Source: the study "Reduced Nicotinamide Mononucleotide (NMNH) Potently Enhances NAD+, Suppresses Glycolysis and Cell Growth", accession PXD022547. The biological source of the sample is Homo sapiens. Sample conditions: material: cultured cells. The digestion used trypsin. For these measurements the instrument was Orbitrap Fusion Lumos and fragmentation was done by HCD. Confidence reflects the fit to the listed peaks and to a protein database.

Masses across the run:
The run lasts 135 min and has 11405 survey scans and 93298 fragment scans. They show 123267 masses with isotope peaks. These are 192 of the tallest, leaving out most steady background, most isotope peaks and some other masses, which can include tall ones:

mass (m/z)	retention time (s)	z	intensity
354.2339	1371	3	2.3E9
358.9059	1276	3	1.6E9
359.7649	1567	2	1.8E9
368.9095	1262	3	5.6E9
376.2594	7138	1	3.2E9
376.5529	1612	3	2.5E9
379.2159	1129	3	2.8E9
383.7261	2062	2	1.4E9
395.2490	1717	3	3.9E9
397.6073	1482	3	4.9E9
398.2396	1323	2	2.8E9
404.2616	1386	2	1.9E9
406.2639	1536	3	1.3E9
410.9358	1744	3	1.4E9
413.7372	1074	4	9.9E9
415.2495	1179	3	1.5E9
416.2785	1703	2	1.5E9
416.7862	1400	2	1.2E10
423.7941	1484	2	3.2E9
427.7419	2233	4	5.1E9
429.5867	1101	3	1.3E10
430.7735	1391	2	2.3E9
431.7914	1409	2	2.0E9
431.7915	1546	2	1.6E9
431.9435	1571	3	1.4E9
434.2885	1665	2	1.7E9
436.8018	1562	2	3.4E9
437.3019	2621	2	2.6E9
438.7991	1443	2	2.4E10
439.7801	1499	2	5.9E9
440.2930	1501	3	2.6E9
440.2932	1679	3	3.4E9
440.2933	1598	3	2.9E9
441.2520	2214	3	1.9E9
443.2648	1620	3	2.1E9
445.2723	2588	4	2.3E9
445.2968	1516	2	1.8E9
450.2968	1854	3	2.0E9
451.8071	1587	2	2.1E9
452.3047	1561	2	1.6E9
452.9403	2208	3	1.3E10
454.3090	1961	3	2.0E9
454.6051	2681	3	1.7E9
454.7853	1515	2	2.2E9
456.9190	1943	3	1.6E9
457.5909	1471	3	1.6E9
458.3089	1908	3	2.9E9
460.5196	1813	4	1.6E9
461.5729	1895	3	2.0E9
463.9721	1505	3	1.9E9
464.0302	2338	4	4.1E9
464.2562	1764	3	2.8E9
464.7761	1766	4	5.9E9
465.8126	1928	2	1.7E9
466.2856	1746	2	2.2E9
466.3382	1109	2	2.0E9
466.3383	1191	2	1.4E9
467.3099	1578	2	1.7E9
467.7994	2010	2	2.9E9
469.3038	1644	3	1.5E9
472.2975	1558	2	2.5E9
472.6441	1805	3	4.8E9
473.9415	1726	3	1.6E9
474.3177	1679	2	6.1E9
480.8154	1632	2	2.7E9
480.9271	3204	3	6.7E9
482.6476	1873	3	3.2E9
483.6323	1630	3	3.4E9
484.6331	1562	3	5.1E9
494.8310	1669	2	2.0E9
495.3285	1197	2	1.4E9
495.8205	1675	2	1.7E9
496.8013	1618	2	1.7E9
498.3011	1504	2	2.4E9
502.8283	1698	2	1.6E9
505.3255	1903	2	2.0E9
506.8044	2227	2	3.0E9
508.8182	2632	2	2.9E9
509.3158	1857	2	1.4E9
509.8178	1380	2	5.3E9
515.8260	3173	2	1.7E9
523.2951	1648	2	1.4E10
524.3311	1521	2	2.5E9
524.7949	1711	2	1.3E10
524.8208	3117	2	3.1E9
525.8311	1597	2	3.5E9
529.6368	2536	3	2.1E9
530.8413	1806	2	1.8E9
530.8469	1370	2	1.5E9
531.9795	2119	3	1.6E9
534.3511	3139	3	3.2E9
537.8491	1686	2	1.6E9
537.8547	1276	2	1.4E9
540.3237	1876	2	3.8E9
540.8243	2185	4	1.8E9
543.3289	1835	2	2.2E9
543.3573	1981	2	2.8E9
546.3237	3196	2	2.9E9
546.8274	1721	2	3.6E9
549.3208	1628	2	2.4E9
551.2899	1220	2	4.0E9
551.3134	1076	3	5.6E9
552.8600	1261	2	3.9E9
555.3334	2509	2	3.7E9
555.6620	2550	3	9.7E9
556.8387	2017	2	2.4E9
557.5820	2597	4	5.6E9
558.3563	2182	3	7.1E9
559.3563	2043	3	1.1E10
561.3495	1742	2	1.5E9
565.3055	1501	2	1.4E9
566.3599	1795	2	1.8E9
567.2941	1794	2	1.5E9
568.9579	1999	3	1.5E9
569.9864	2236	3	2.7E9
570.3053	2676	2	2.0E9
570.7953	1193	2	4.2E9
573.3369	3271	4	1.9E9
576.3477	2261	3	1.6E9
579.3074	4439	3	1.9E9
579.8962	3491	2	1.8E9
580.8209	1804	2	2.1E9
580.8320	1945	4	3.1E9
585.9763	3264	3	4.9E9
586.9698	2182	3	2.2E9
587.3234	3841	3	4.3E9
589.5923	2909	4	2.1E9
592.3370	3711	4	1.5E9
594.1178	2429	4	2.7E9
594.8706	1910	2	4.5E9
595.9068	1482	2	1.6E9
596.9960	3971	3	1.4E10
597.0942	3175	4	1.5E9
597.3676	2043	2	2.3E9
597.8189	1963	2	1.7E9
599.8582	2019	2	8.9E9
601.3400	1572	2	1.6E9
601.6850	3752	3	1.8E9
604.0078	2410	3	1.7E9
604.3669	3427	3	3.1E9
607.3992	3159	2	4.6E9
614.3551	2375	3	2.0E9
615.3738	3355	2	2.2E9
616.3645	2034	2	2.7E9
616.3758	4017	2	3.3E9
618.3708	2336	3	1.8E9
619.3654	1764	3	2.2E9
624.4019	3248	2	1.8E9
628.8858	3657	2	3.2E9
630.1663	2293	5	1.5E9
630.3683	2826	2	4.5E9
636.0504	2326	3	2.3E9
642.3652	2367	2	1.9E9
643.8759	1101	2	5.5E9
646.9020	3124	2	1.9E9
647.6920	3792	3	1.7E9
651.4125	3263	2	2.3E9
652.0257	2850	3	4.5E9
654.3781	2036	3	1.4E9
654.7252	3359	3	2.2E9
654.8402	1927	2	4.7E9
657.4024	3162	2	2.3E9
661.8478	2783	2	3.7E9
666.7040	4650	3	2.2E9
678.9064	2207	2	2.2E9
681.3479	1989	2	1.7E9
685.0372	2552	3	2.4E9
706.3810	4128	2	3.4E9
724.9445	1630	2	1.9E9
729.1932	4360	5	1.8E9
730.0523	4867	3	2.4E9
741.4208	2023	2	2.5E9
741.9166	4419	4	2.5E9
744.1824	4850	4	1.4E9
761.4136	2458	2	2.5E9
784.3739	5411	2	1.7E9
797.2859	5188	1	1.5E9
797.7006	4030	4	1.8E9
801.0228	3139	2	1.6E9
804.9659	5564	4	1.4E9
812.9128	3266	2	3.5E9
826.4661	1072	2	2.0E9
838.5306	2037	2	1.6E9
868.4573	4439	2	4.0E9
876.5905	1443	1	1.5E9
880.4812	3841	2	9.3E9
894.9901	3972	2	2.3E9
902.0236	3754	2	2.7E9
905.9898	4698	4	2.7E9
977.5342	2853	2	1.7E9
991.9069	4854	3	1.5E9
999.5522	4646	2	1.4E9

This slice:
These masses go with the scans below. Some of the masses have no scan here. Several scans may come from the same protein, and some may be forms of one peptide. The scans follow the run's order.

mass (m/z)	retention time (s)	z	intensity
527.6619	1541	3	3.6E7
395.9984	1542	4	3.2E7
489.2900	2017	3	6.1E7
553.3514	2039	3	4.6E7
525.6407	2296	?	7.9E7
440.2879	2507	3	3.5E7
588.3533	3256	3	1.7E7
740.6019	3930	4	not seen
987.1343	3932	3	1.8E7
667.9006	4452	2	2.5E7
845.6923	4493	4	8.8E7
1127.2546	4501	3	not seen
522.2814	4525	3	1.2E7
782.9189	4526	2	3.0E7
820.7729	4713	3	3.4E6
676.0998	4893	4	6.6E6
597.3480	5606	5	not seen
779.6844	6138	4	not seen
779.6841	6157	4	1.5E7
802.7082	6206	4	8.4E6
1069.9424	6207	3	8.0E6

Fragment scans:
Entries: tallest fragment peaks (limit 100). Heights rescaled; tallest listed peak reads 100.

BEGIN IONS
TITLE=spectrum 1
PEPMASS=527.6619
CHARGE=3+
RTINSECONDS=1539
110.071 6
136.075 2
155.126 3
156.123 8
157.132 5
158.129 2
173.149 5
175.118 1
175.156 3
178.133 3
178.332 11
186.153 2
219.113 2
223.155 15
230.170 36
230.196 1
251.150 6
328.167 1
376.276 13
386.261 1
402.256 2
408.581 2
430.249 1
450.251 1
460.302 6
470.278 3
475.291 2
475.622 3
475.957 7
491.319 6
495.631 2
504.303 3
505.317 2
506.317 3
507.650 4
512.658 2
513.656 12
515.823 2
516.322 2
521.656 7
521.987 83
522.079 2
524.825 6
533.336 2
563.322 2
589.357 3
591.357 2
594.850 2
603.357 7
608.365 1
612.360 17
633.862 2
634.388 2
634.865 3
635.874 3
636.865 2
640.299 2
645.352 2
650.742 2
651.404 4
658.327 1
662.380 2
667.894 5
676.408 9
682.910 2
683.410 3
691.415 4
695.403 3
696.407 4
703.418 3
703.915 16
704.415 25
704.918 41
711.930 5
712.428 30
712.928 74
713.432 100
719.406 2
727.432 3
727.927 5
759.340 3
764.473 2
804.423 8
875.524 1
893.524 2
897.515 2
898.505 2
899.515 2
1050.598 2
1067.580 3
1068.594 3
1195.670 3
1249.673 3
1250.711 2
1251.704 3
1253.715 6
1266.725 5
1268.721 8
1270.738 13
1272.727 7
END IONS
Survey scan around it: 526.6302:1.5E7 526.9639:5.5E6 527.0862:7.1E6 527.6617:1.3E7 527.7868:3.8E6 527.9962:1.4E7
Explained peaks: 376.28 is y1; 505.32 is y2; 460.30 is y4 2+; 524.83 is y5 2+; 533.34 is b2; 662.38 is b3; 719.41 is b4; 603.36 is b6 2+; 515.82 is y5-H2O 2+; 516.32 is b2-NH3; 645.35 is b3-NH3; 594.85 is b6-NH3 2+; 634.39 is a3; 521.66 is prec-H2O 3+; 521.99 is prec-NH3 3+; 230.17 is intact tag
Peptide: (+229.16)-FREGK(+229.16)EK(+229.16) (very likely, 90%)
Source protein: ATP-dependent RNA helicase DDX19A (DDX19A, Q9NUU7) (or a close relative)

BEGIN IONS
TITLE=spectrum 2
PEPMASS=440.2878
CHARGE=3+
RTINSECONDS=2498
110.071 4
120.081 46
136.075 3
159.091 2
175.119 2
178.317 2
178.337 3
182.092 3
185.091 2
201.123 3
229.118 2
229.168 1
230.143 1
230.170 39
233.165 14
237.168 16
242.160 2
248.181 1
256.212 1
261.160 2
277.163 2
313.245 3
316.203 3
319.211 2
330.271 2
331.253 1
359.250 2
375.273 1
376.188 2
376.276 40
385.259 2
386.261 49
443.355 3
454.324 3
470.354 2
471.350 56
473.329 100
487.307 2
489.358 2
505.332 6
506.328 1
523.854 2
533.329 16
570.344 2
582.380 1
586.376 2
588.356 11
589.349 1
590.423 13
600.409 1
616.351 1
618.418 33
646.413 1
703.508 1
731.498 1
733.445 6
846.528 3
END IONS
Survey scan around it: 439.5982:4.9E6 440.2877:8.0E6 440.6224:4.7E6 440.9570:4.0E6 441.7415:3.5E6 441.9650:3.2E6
Explained peaks: 376.28 is y1; 473.33 is y2; 237.17 is y2 2+; 588.36 is y3; 471.35 is b2; 618.42 is b3; 731.50 is b4; 846.53 is b5; 359.25 is y1-NH3; 570.34 is y3-H2O; 454.32 is b2-NH3; 600.41 is b3-H2O; 443.36 is a2; 590.42 is a3; 703.51 is a4; 201.12 is ID-CO internal; 229.12 is ID internal; 233.17 is FI-CO internal; 261.16 is FI internal; 376.19 is FID internal; 505.33 is K(+229.16)F internal; 733.45 is K(+229.16)FID internal; 120.08 is F immonium; 230.17 is intact tag
Peptide: LK(+229.16)FIDPK(+229.16) (very likely, 95%)
Source protein: ATP-dependent RNA helicase DDX19A (DDX19A, Q9NUU7) (or a close relative)

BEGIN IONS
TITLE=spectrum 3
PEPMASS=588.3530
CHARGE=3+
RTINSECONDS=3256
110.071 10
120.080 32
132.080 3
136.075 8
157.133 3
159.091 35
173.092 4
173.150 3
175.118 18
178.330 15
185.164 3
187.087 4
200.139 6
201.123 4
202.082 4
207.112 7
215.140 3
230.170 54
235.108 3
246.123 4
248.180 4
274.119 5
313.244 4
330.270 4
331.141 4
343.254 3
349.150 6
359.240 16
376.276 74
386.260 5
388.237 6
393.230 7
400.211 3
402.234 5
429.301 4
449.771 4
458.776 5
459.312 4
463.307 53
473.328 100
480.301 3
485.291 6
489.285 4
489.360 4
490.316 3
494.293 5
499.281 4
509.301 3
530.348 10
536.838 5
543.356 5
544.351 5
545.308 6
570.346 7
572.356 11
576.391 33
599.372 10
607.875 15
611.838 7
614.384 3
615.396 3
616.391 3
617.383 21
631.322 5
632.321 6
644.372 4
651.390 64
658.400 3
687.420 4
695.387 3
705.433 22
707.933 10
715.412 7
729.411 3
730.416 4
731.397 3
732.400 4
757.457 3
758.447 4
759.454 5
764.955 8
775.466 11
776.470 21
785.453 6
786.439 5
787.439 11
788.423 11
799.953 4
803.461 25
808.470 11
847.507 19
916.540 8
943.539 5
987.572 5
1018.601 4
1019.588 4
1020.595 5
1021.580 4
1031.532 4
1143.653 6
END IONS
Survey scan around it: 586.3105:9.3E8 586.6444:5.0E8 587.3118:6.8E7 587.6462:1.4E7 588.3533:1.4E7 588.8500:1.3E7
Explained peaks: 376.28 is y1; 463.31 is y2; 576.39 is y3; 705.43 is y4; 776.47 is y5; 847.51 is y6; 459.31 is b2; 530.35 is b3; 617.38 is b4; 803.46 is b5; 402.23 is b5 2+; 916.54 is b6; 458.78 is b6 2+; 987.57 is b7; 494.29 is b7 2+; 687.42 is y4-H2O; 599.37 is b4-H2O; 785.45 is b5-H2O; 786.44 is b5-NH3; 393.23 is b5-H2O 2+; 449.77 is b6-H2O 2+; 485.29 is b7-H2O 2+; 330.27 is a1; 775.47 is a5; 159.09 is W immonium; 230.17 is intact tag
Peptide: K(+229.16)TASWLAAELSK(+229.16) (likely, 75%); or (+229.16)-KTASWLAAELSK(+229.16) (long shot, 25%)
The peaks do not settle the modification site.
Source protein: ATP-dependent RNA helicase DDX19A (DDX19A, Q9NUU7) (or a close relative)

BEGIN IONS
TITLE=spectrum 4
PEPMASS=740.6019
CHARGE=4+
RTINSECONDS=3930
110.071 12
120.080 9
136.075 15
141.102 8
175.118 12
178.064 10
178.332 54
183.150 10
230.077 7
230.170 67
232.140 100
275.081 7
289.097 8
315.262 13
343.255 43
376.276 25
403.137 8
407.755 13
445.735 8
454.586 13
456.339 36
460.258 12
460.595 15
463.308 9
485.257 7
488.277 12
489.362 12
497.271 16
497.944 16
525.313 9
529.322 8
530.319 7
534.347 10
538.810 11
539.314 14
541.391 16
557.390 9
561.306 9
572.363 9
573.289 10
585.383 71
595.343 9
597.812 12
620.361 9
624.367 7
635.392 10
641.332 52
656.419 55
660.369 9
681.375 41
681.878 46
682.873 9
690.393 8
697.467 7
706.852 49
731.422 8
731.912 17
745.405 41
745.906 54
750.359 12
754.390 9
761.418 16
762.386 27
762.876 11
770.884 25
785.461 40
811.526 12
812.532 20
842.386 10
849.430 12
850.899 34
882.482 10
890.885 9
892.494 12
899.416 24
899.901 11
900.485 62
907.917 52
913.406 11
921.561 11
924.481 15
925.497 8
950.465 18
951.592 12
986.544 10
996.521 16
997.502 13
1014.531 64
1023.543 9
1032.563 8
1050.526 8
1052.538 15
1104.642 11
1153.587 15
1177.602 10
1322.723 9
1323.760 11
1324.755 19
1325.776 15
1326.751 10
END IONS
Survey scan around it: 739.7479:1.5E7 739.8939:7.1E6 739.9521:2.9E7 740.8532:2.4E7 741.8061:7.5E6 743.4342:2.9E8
Explained peaks: 175.12 is y1; 232.14 is y2; 597.81 is y10 2+; 641.33 is y11 2+; 706.85 is y12 2+; 770.88 is y13 2+; 850.90 is y14 2+; 907.92 is y15 2+; 343.26 is b1; 456.34 is b2; 585.38 is b3; 656.42 is b4; 785.46 is b5; 900.49 is b6; 1014.53 is b7; 485.26 is y4-H2O; 750.36 is y6-NH3; 849.43 is y7-NH3; 950.47 is y8-NH3; 1177.60 is y10-NH3; 842.39 is y14-NH3 2+; 882.48 is b6-H2O; 996.52 is b7-H2O; 997.50 is b7-NH3; 315.26 is a1; 557.39 is a3; 230.08 is DN internal; 275.08 is NC(+57.02) internal; 289.10 is C(+57.02)Q internal; 403.14 is NC(+57.02)Q internal; 136.08 is Y immonium; 230.17 is intact tag
Peptide: (+229.16)-LIEAEDNMNC(+57.02)QMSNITVTYRDGR (near certain, 99%)
Source protein: Small nuclear ribonucleoprotein Sm D3 (SNRPD3, P62318)

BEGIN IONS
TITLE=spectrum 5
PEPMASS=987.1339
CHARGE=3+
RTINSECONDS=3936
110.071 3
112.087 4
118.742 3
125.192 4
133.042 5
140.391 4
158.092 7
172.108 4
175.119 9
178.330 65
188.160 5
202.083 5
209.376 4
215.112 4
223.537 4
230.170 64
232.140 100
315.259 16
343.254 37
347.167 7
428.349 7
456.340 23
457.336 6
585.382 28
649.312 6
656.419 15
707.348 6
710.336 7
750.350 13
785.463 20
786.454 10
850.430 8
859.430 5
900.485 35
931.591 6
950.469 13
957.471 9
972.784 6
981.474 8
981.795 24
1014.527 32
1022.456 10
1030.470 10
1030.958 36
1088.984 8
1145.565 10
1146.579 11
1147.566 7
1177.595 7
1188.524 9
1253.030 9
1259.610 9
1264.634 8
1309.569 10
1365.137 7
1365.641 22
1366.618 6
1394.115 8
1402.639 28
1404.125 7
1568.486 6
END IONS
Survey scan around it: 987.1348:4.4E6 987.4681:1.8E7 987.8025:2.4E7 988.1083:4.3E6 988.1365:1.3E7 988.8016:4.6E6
Same neutral mass as scan 4, at another charge and at about the same time. Shared peaks include that scan's b2, b3, b4, b5, b6, b7, y1 and y2.
Explained peaks: 175.12 is y1; 232.14 is y2; 347.17 is y3; 1030.47 is y17 2+; 343.25 is b1; 456.34 is b2; 585.38 is b3; 656.42 is b4; 785.46 is b5; 900.49 is b6; 1014.53 is b7; 1145.57 is b8; 1259.61 is b9; 158.09 is y1-NH3; 215.11 is y2-NH3; 649.31 is y5-NH3; 750.35 is y6-NH3; 950.47 is y8-NH3; 1177.60 is y10-NH3; 1264.63 is y11-NH3; 315.26 is a1; 428.35 is a2; 202.08 is SN internal; 112.09 is R-NH3 immonium; 133.04 is C(cam) immonium; 230.17 is intact tag
Peptide: (+229.16)-LIEAEDNMNC(+57.02)QMSNITVTYRDGR (near certain, 99%)
Source protein: Small nuclear ribonucleoprotein Sm D3 (SNRPD3, P62318)

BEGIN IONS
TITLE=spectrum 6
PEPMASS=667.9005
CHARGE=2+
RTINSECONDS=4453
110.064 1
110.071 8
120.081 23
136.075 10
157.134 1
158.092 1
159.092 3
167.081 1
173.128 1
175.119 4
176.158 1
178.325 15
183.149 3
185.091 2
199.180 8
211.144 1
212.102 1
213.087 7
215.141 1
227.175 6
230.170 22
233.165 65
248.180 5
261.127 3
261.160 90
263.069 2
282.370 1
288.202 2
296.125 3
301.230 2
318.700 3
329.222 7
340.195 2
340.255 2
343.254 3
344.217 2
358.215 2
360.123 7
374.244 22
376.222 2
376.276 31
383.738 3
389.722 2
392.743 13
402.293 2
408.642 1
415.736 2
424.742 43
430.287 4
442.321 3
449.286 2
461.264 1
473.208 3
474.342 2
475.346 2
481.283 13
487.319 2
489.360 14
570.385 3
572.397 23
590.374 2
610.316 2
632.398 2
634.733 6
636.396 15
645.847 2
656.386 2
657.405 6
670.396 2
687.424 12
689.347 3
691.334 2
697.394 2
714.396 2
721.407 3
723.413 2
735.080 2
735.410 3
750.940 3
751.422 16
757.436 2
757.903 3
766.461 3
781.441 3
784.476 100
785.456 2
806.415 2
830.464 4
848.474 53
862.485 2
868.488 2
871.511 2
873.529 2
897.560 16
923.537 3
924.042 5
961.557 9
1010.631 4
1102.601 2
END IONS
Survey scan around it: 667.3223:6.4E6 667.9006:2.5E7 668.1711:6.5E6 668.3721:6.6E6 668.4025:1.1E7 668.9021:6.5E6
Explained peaks: 376.28 is y1; 489.36 is y2; 636.40 is y3; 751.42 is y4; 848.47 is y5; 424.74 is y5 2+; 961.56 is y6; 481.28 is y6 2+; 261.16 is b2; 374.24 is b3; 572.40 is y3-CH4SO; 687.42 is y4-CH4SO; 784.48 is y5-CH4SO; 830.46 is y5-H2O; 392.74 is y5-CH4SO 2+; 415.74 is y5-H2O 2+; 897.56 is y6-CH4SO; 449.29 is y6-CH4SO 2+; 233.17 is a2; 183.15 is LP-CO internal; 185.09 is PD-CO internal; 199.18 is LI-CO internal; 211.14 is LP internal; 213.09 is PD internal; 227.18 is LI internal; 261.13 is M(+15.99)L internal; 263.07 is DM(+15.99) internal; 360.12 is PDM(+15.99) internal; 473.21 is LPDM(+15.99) internal; 120.08 is F immonium; 230.17 is intact tag
Peptide: FLILPDM(+15.99)LK(+229.16) (near certain, 99%)
Source protein: Small nuclear ribonucleoprotein Sm D3 (SNRPD3, P62318)

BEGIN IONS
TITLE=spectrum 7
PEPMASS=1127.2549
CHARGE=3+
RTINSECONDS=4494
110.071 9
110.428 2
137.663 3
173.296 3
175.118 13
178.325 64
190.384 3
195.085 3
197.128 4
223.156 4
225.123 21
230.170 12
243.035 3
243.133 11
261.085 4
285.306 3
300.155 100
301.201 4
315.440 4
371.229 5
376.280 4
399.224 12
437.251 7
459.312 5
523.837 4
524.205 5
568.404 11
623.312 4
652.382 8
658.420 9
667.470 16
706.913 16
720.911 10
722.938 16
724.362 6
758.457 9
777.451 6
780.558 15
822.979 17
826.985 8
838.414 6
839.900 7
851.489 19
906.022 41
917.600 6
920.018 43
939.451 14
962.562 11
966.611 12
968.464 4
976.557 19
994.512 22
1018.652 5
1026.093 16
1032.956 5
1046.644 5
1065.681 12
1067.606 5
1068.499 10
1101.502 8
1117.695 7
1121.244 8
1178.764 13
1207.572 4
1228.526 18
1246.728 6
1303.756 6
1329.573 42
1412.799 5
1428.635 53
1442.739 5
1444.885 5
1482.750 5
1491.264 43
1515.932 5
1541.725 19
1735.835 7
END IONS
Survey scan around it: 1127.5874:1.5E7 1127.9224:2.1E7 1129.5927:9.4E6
Explained peaks: 175.12 is y1; 437.25 is y3; 623.31 is y5; 724.36 is y6; 838.41 is y7; 939.45 is y8; 1068.50 is y9; 1228.53 is y10; 1329.57 is y11; 1428.64 is y12; 1541.73 is y13; 839.90 is y14 2+; 1032.96 is y18 2+; 1101.50 is y19 2+; 1207.57 is y21 2+; 1442.74 is y23 2+; 1491.26 is y24 2+; 243.13 is b2; 300.16 is b3; 399.22 is b4; 966.61 is b7; 1065.68 is b8; 1178.76 is b9; 658.42 is b10 2+; 1444.89 is b11; 722.94 is b11 2+; 1515.93 is b12; 758.46 is b12 2+; 822.98 is b13 2+; 851.49 is b14 2+; 920.02 is b15 2+; 976.56 is b16 2+; 1026.09 is b17 2+; 1482.75 is y24-NH3 2+; 225.12 is b2-H2O; 1067.61 is b18-H2O 2+; 371.23 is a4; 1121.24 is prec-H2O 3+; 197.13 is VP internal; 568.40 is PIK(+229.16) internal; 667.47 is VPIK(+229.16) internal; 780.56 is PIK(+229.16)VL internal; 110.07 is H immonium; 230.17 is intact tag
Peptide: (+42.01)-SIGVPIK(+229.16)VLHEAEGHIVTC(+57.02)ETNTGEVYR (near certain, 99%)
Source protein: Small nuclear ribonucleoprotein Sm D3 (SNRPD3, P62318)

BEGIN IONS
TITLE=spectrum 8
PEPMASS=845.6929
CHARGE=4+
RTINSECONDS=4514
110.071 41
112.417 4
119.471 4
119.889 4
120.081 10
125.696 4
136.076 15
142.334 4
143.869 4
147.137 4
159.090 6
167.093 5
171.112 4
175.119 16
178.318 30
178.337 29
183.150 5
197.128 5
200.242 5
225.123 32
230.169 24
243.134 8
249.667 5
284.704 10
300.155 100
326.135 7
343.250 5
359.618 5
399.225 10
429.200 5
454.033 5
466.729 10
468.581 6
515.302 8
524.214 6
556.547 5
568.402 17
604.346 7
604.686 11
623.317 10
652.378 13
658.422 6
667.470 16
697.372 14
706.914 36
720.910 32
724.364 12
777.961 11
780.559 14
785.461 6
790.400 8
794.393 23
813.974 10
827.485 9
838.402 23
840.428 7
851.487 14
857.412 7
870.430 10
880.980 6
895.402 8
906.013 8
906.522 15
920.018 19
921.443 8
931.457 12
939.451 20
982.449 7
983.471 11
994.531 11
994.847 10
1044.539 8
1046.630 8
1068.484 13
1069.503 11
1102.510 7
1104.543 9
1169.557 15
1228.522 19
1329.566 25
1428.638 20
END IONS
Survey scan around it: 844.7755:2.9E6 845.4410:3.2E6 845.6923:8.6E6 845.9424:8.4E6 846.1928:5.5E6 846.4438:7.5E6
The same neutral mass as scan 7, in a different charge state and at about the same time. The peaks in common include scan 7's y5, y6, y7, y8, y9, y10, y11 and y12.
Explained peaks: 175.12 is y1; 623.32 is y5; 724.36 is y6; 838.40 is y7; 939.45 is y8; 1068.48 is y9; 1228.52 is y10; 1329.57 is y11; 1428.64 is y12; 994.53 is y24 3+; 243.13 is b2; 300.16 is b3; 399.23 is b4; 658.42 is b10 2+; 851.49 is b14 2+; 920.02 is b15 2+; 921.44 is y8-H2O; 225.12 is b2-H2O; 813.97 is b13-H2O 2+; 171.11 is IG internal; 197.13 is VP internal; 568.40 is PIK(+229.16) internal; 667.47 is VPIK(+229.16) internal; 110.07 is H immonium; 136.08 is Y immonium; 230.17 is intact tag
Peptide: (+42.01)-SIGVPIK(+229.16)VLHEAEGHIVTC(+57.02)ETNTGEVYR (near certain, 99%)
Source protein: Small nuclear ribonucleoprotein Sm D3 (SNRPD3, P62318)

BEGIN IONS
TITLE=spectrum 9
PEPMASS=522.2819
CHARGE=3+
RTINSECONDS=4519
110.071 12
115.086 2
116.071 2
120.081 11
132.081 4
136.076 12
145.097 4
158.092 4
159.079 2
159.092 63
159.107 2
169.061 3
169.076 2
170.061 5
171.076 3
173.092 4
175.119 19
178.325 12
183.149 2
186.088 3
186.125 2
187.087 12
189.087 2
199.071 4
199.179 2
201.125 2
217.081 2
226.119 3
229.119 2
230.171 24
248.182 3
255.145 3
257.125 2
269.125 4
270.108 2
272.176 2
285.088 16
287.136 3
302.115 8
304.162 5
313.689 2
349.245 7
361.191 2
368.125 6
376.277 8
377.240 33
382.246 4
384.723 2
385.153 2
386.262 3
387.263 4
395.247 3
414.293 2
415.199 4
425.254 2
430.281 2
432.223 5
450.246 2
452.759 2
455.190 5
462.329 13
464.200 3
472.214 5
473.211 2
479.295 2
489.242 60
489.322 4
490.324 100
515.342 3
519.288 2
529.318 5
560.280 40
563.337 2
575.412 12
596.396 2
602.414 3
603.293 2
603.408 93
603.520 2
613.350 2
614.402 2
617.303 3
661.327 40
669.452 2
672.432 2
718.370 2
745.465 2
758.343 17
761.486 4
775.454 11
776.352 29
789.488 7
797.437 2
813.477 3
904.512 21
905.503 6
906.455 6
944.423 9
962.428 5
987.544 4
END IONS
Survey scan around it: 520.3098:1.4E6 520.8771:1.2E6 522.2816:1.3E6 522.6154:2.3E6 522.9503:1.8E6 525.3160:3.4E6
Explained peaks: 175.12 is y1; 304.16 is y2; 432.22 is y3; 489.24 is y4; 560.28 is y5; 661.33 is y6; 776.35 is y7; 962.43 is y8; 377.24 is b1; 490.32 is b2; 603.41 is b3; 789.49 is b4; 904.51 is b5; 158.09 is y1-NH3; 287.14 is y2-NH3; 415.20 is y3-NH3; 472.21 is y4-NH3; 758.34 is y7-H2O; 944.42 is y8-H2O; 473.21 is y8-NH3 2+; 987.54 is b6-H2O; 349.25 is a1; 462.33 is a2; 575.41 is a3; 145.10 is TA-CO internal; 173.09 is TA internal; 186.09 is GQ internal; 189.09 is DT-CO internal; 199.07 is DT-H2O internal; 217.08 is DT internal; 257.13 is AGQ internal; 302.12 is WD internal; 120.08 is F immonium; 159.09 is W immonium; 230.17 is intact tag
Peptide: (+229.16)-FLIWDTAGQER (near certain, 99%)
Source protein: Ras-related protein Rab-31 (RAB31, Q13636) (or a close relative)

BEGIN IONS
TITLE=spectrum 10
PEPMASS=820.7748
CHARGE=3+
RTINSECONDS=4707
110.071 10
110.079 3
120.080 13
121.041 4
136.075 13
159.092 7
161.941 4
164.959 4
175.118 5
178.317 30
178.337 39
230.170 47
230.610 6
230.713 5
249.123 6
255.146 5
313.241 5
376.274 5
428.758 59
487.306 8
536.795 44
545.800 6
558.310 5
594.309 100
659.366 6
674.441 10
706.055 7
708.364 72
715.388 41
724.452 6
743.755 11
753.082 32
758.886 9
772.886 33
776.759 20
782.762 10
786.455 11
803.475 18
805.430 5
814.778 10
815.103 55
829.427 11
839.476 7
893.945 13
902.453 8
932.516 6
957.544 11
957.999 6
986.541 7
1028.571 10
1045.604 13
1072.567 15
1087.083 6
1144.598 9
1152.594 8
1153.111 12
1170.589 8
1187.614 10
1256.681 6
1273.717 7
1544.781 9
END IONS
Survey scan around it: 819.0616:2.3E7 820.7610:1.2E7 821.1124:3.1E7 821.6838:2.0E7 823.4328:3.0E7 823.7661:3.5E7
Explained peaks: 674.44 is y4; 803.48 is y5; 1045.60 is y7; 1273.72 is y9; 428.76 is b5 2+; 957.54 is b6; 536.80 is b7 2+; 1187.61 is b8; 594.31 is b8 2+; 708.36 is b10 2+; 1544.78 is b11; 772.89 is b11 2+; 829.43 is b12 2+; 893.95 is b13 2+; 786.46 is y5-NH3; 1028.57 is y7-NH3; 1256.68 is y9-NH3; 724.45 is b4-NH3; 839.48 is b5-NH3; 1170.59 is b8-NH3; 814.78 is prec-H2O 3+; 815.10 is prec-NH3 3+; 487.31 is EK(+229.16) internal; 230.17 is intact tag
Peptide: (+229.16)-IERLDTDDLDEIEK(+229.16)IAN (near certain, 99%)
Source protein: ATP-dependent RNA helicase DDX19A (DDX19A, Q9NUU7) (or a close relative)

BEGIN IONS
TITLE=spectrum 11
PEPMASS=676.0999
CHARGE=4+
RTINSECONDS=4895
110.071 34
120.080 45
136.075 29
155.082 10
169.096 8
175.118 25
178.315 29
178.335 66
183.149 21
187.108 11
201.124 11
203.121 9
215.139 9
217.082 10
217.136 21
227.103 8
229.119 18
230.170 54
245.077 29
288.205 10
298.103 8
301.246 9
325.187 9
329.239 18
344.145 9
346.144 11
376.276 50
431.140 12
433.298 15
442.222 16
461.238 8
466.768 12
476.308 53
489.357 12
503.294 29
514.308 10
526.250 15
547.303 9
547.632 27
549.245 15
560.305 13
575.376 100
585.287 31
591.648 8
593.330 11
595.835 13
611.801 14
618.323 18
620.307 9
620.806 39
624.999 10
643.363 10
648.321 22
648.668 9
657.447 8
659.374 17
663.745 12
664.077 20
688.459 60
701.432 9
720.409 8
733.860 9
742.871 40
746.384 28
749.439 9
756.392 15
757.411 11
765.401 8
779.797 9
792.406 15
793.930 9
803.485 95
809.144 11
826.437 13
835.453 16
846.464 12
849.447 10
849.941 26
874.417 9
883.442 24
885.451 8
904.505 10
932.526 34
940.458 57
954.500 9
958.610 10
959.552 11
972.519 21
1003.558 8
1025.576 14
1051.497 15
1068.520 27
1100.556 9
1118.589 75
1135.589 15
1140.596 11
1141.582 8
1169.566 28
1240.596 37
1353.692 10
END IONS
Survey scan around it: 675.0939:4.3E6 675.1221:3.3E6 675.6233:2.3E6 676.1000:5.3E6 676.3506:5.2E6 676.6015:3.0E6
Explained peaks: 175.12 is y1; 288.21 is y2; 503.29 is y4; 618.32 is y5; 746.38 is y6; 883.44 is y7; 442.22 is y7 2+; 940.46 is y8; 1068.52 is y9; 1169.57 is y10; 585.29 is y10 2+; 1240.60 is y11; 620.81 is y11 2+; 1353.69 is y12; 742.87 is y13 2+; 792.41 is y14 2+; 329.24 is b1; 476.31 is b2; 575.38 is b3; 688.46 is b4; 803.49 is b5; 932.53 is b6; 1003.56 is b7; 1118.59 is b8; 1051.50 is y9-NH3; 526.25 is y9-NH3 2+; 611.80 is y11-H2O 2+; 733.86 is y13-H2O 2+; 301.25 is a1; 201.12 is SI internal; 217.08 is DE-CO internal; 229.12 is LD internal; 245.08 is DE internal; 346.14 is DVM internal; 431.14 is DEAD internal; 110.07 is H immonium; 120.08 is F immonium; 230.17 is intact tag
Peptide: (+229.16)-VFVLDEADVMIATQGHQDQSIR (near certain, 99%)
Source protein: ATP-dependent RNA helicase DDX19A (DDX19A, Q9NUU7) (or a close relative)

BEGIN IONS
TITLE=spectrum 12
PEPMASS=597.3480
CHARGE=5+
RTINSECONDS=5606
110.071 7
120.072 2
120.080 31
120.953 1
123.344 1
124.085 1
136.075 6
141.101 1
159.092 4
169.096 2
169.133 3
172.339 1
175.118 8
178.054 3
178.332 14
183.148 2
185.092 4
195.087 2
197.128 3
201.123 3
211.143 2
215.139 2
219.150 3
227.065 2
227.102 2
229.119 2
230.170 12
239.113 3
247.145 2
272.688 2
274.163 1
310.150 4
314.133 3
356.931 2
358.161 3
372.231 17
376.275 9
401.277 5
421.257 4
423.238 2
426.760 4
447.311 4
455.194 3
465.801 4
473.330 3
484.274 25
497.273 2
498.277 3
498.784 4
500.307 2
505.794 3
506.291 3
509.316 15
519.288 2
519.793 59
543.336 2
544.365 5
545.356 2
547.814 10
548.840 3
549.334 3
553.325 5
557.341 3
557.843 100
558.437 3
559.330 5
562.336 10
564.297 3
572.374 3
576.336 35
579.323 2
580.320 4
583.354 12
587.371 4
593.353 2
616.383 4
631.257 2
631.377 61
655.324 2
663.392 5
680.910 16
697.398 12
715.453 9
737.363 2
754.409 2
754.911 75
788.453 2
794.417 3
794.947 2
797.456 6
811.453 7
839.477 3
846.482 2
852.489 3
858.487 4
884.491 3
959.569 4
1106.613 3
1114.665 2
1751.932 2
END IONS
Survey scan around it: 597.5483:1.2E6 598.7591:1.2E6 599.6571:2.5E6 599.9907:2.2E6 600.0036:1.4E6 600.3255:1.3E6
Explained peaks: nothing assigned
Peptide: unknown

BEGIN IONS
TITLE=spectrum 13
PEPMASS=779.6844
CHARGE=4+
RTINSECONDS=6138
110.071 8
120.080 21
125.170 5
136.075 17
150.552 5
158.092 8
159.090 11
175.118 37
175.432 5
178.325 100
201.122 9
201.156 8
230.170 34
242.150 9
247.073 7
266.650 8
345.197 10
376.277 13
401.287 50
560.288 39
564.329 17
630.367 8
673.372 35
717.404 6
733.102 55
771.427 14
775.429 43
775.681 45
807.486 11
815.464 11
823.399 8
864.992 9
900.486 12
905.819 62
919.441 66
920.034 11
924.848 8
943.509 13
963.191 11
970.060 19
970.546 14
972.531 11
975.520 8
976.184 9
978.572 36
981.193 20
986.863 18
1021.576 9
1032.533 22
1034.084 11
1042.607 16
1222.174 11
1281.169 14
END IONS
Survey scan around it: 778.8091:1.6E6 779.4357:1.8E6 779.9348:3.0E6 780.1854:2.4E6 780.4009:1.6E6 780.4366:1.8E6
Explained peaks: 175.12 is y1; 401.29 is y3; 630.37 is y5; 564.33 is y9 2+; 807.49 is y11 2+; 978.57 is y14 2+; 1042.61 is y15 2+; 733.10 is y16 3+; 1222.17 is y18 2+; 345.20 is b1; 560.29 is b3; 673.37 is b4; 919.44 is b6; 1032.53 is b7; 905.82 is b19 3+; 943.51 is b20 3+; 981.19 is b21 3+; 158.09 is y1-NH3; 970.06 is y14-NH3 2+; 1034.08 is y15-NH3 2+; 775.43 is prec-NH3 4+; 242.15 is LQ internal; 247.07 is MD internal; 230.17 is intact tag; 775.68 is prec-NH3 4+ iso1
Peptide: (+229.16)-DNTIMDLQTQLK(+229.16)EVLRENDLLR (near certain, 99%)
Source protein: ELKS/Rab6-interacting/CAST family member 1 (ERC1, Q8IUD2)

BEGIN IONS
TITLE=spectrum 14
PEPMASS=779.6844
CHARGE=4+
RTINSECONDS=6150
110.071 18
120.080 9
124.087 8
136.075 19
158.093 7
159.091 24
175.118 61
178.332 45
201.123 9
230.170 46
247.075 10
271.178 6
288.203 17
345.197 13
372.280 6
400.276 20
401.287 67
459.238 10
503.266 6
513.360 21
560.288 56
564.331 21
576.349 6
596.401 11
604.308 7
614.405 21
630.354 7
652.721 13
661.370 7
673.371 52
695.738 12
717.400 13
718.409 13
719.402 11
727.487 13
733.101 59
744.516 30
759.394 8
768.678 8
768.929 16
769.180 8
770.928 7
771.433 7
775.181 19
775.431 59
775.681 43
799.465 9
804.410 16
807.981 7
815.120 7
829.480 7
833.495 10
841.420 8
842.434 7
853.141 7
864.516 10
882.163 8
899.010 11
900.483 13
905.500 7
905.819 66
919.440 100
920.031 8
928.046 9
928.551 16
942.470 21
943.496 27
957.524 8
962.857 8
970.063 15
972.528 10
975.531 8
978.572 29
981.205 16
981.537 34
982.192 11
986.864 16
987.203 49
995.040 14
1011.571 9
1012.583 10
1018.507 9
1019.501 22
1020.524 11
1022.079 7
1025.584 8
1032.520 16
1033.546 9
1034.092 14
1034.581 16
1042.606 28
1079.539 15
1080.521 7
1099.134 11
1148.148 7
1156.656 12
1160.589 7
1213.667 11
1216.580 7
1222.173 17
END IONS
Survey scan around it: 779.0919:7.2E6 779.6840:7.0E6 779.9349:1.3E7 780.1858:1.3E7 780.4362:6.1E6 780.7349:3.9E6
The same precursor as scan 13 and at about the same time. The peaks in common include scan 13's y1, y3, y5, y9 2+, y14 2+, y15 2+, y16 3+ and y18 2+.
Explained peaks: 175.12 is y1; 288.20 is y2; 401.29 is y3; 630.35 is y5; 759.39 is y6; 564.33 is y9 2+; 576.35 is y12 3+; 928.05 is y13 2+; 978.57 is y14 2+; 652.72 is y14 3+; 1042.61 is y15 2+; 1099.13 is y16 2+; 733.10 is y16 3+; 1156.66 is y17 2+; 771.43 is y17 3+; 1222.17 is y18 2+; 815.12 is y18 3+; 345.20 is b1; 459.24 is b2; 560.29 is b3; 673.37 is b4; 804.41 is b5; 919.44 is b6; 1032.52 is b7; 1160.59 is b8; 995.04 is b13 2+; 905.82 is b19 3+; 943.50 is b20 3+; 981.21 is b21 3+; 158.09 is y1-NH3; 271.18 is y2-NH3; 1011.57 is y8-NH3; 970.06 is y14-NH3 2+; 1034.09 is y15-NH3 2+; 1148.15 is y17-NH3 2+; 1213.67 is y18-NH3 2+; 775.18 is prec-H2O 4+; 775.43 is prec-NH3 4+; 247.08 is MD internal; 230.17 is intact tag; 775.68 is prec-NH3 4+ iso1; 928.55 is y13 2+ iso1; 981.54 is b21 3+ iso1; 1012.58 is y8-NH3 iso1
Peptide: (+229.16)-DNTIMDLQTQLK(+229.16)EVLRENDLLR (near certain, 99%)
Source protein: ELKS/Rab6-interacting/CAST family member 1 (ERC1, Q8IUD2)

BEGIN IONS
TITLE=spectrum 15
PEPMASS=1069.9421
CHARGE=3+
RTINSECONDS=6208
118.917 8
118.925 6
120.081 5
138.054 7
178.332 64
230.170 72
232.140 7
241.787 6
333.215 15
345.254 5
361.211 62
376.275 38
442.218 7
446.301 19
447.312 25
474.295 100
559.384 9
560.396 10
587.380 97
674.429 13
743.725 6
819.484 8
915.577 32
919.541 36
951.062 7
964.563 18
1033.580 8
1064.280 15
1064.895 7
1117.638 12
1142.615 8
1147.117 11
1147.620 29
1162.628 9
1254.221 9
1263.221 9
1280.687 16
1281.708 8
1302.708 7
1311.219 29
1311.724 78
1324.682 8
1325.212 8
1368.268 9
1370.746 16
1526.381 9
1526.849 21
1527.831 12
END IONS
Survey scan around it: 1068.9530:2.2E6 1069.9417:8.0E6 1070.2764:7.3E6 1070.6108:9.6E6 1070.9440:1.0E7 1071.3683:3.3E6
Explained peaks: 376.28 is y1; 447.31 is y2; 560.40 is y3; 674.43 is y4; 915.58 is y6; 1117.64 is y8; 1280.69 is y9; 819.48 is y10 2+; 919.54 is y12 2+; 1033.58 is y14 2+; 1162.63 is y16 2+; 1311.22 is y19 2+; 361.21 is b1; 474.30 is b2; 587.38 is b3; 1142.62 is b8; 1370.75 is b10; 964.56 is b13 2+; 1147.12 is b16 2+; 1302.71 is y19-NH3 2+; 333.22 is a1; 446.30 is a2; 559.38 is a3; 1064.28 is prec-NH3 3+; 230.17 is intact tag; 1147.62 is b16 2+ iso1; 1311.72 is y19 2+ iso1
Peptide: (+229.16)-MIIPSLEELDSLK(+229.16)YSDLQNLAK(+229.16) (near certain, 99%)
Source protein: Nucleolar and spindle-associated protein 1 (NUSAP1, Q9BXS6)

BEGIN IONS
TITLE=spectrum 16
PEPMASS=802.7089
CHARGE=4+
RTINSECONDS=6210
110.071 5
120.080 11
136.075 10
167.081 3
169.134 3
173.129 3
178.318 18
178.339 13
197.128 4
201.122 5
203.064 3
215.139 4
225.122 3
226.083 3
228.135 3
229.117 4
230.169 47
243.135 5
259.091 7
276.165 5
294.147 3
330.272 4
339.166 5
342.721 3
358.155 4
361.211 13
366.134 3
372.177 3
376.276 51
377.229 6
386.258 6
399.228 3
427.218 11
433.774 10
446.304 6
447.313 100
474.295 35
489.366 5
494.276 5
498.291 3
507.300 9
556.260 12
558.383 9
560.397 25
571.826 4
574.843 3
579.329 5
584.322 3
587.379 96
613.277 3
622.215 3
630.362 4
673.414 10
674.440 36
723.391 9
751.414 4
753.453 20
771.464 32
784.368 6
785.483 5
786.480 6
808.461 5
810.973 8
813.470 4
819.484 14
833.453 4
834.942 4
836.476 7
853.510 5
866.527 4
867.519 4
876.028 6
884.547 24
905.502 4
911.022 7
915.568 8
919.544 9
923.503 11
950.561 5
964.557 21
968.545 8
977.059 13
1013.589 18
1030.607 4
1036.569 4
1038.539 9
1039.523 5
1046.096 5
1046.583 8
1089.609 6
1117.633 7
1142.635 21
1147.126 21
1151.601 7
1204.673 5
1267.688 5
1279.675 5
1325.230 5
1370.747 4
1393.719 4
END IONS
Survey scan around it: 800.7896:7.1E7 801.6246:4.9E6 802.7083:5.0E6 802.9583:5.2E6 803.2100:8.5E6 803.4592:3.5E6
Same neutral mass as scan 15, in a different charge state and at about the same time. Recurring here: that scan's b16 2+, y1, y2, y3, y4, y8, y10 2+ and y12 2+.
Explained peaks: 376.28 is y1; 447.31 is y2; 560.40 is y3; 674.44 is y4; 1030.61 is y7; 1117.63 is y8; 819.48 is y10 2+; 876.03 is y11 2+; 919.54 is y12 2+; 977.06 is y13 2+; 361.21 is b1; 474.30 is b2; 587.38 is b3; 771.46 is b5; 884.55 is b6; 1013.59 is b7; 1142.64 is b8; 1370.75 is b10; 964.56 is b13 2+; 1046.10 is b14 2+; 1089.61 is b15 2+; 1147.13 is b16 2+; 1267.69 is b18 2+; 507.30 is y7-NH3 2+; 810.97 is y10-NH3 2+; 867.52 is y11-NH3 2+; 911.02 is y12-NH3 2+; 968.55 is y13-NH3 2+; 753.45 is b5-H2O; 446.30 is a2; 173.13 is SL-CO internal; 201.12 is SL internal; 203.06 is DS internal; 215.14 is LE-CO internal; 225.12 is LE-H2O internal; 228.14 is NL internal; 229.12 is LD internal; 243.14 is LE internal; 259.09 is EE internal; 372.18 is LEE internal; 427.22 is PSLE internal; 556.26 is PSLEE internal; 558.38 is SLK(+229.16) internal; 723.39 is K(+229.16)YSD internal; 136.08 is Y immonium; 230.17 is intact tag
Peptide: (+229.16)-MIIPSLEELDSLK(+229.16)YSDLQNLAK(+229.16) (near certain, 99%)
Source protein: Nucleolar and spindle-associated protein 1 (NUSAP1, Q9BXS6)

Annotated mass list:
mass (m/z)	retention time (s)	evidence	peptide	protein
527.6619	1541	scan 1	(+229.16)-FREGK(+229.16)EK(+229.16)	DDX19A (or a close relative)
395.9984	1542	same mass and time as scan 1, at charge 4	(+229.16)-FREGK(+229.16)EK(+229.16)	DDX19A (or a close relative)
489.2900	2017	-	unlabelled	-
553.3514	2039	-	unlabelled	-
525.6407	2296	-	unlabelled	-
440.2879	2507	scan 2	LK(+229.16)FIDPK(+229.16)	DDX19A (or a close relative)
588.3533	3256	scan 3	K(+229.16)TASWLAAELSK(+229.16) (site uncertain)	DDX19A (or a close relative)
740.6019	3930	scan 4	(+229.16)-LIEAEDNMNC(+57.02)QMSNITVTYRDGR	SNRPD3
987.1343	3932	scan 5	(+229.16)-LIEAEDNMNC(+57.02)QMSNITVTYRDGR	SNRPD3
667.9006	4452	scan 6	FLILPDM(+15.99)LK(+229.16)	SNRPD3
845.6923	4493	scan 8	(+42.01)-SIGVPIK(+229.16)VLHEAEGHIVTC(+57.02)ETNTGEVYR	SNRPD3
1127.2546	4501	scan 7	(+42.01)-SIGVPIK(+229.16)VLHEAEGHIVTC(+57.02)ETNTGEVYR	SNRPD3
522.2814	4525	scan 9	(+229.16)-FLIWDTAGQER	RAB31 (or a close relative)
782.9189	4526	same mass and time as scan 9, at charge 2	(+229.16)-FLIWDTAGQER	RAB31 (or a close relative)
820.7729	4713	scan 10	(+229.16)-IERLDTDDLDEIEK(+229.16)IAN	DDX19A (or a close relative)
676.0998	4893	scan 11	(+229.16)-VFVLDEADVMIATQGHQDQSIR	DDX19A (or a close relative)
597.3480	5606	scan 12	unlabelled	-
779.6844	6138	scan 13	(+229.16)-DNTIMDLQTQLK(+229.16)EVLRENDLLR	ERC1
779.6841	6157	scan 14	(+229.16)-DNTIMDLQTQLK(+229.16)EVLRENDLLR	ERC1
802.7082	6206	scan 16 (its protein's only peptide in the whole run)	(+229.16)-MIIPSLEELDSLK(+229.16)YSDLQNLAK(+229.16)	NUSAP1 (rests on one peptide)
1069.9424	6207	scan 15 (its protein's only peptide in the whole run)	(+229.16)-MIIPSLEELDSLK(+229.16)YSDLQNLAK(+229.16)	NUSAP1 (rests on one peptide)

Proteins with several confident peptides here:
- Scans 1, 2, 3, 10 and 11: 5 peptides of ATP-dependent RNA helicase DDX19A (DDX19A, Q9NUU7). These scans cover residues 227-233, 237-258, 343-354, 378-384 and 462-478 of its 478 residues. Each could also come from a close relative.
- Scans 4, 5, 6, 7 and 8: 3 peptides of Small nuclear ribonucleoprotein Sm D3 (SNRPD3, P62318). These scans cover residues 2-29, 32-54 and 70-78 of its 126 residues.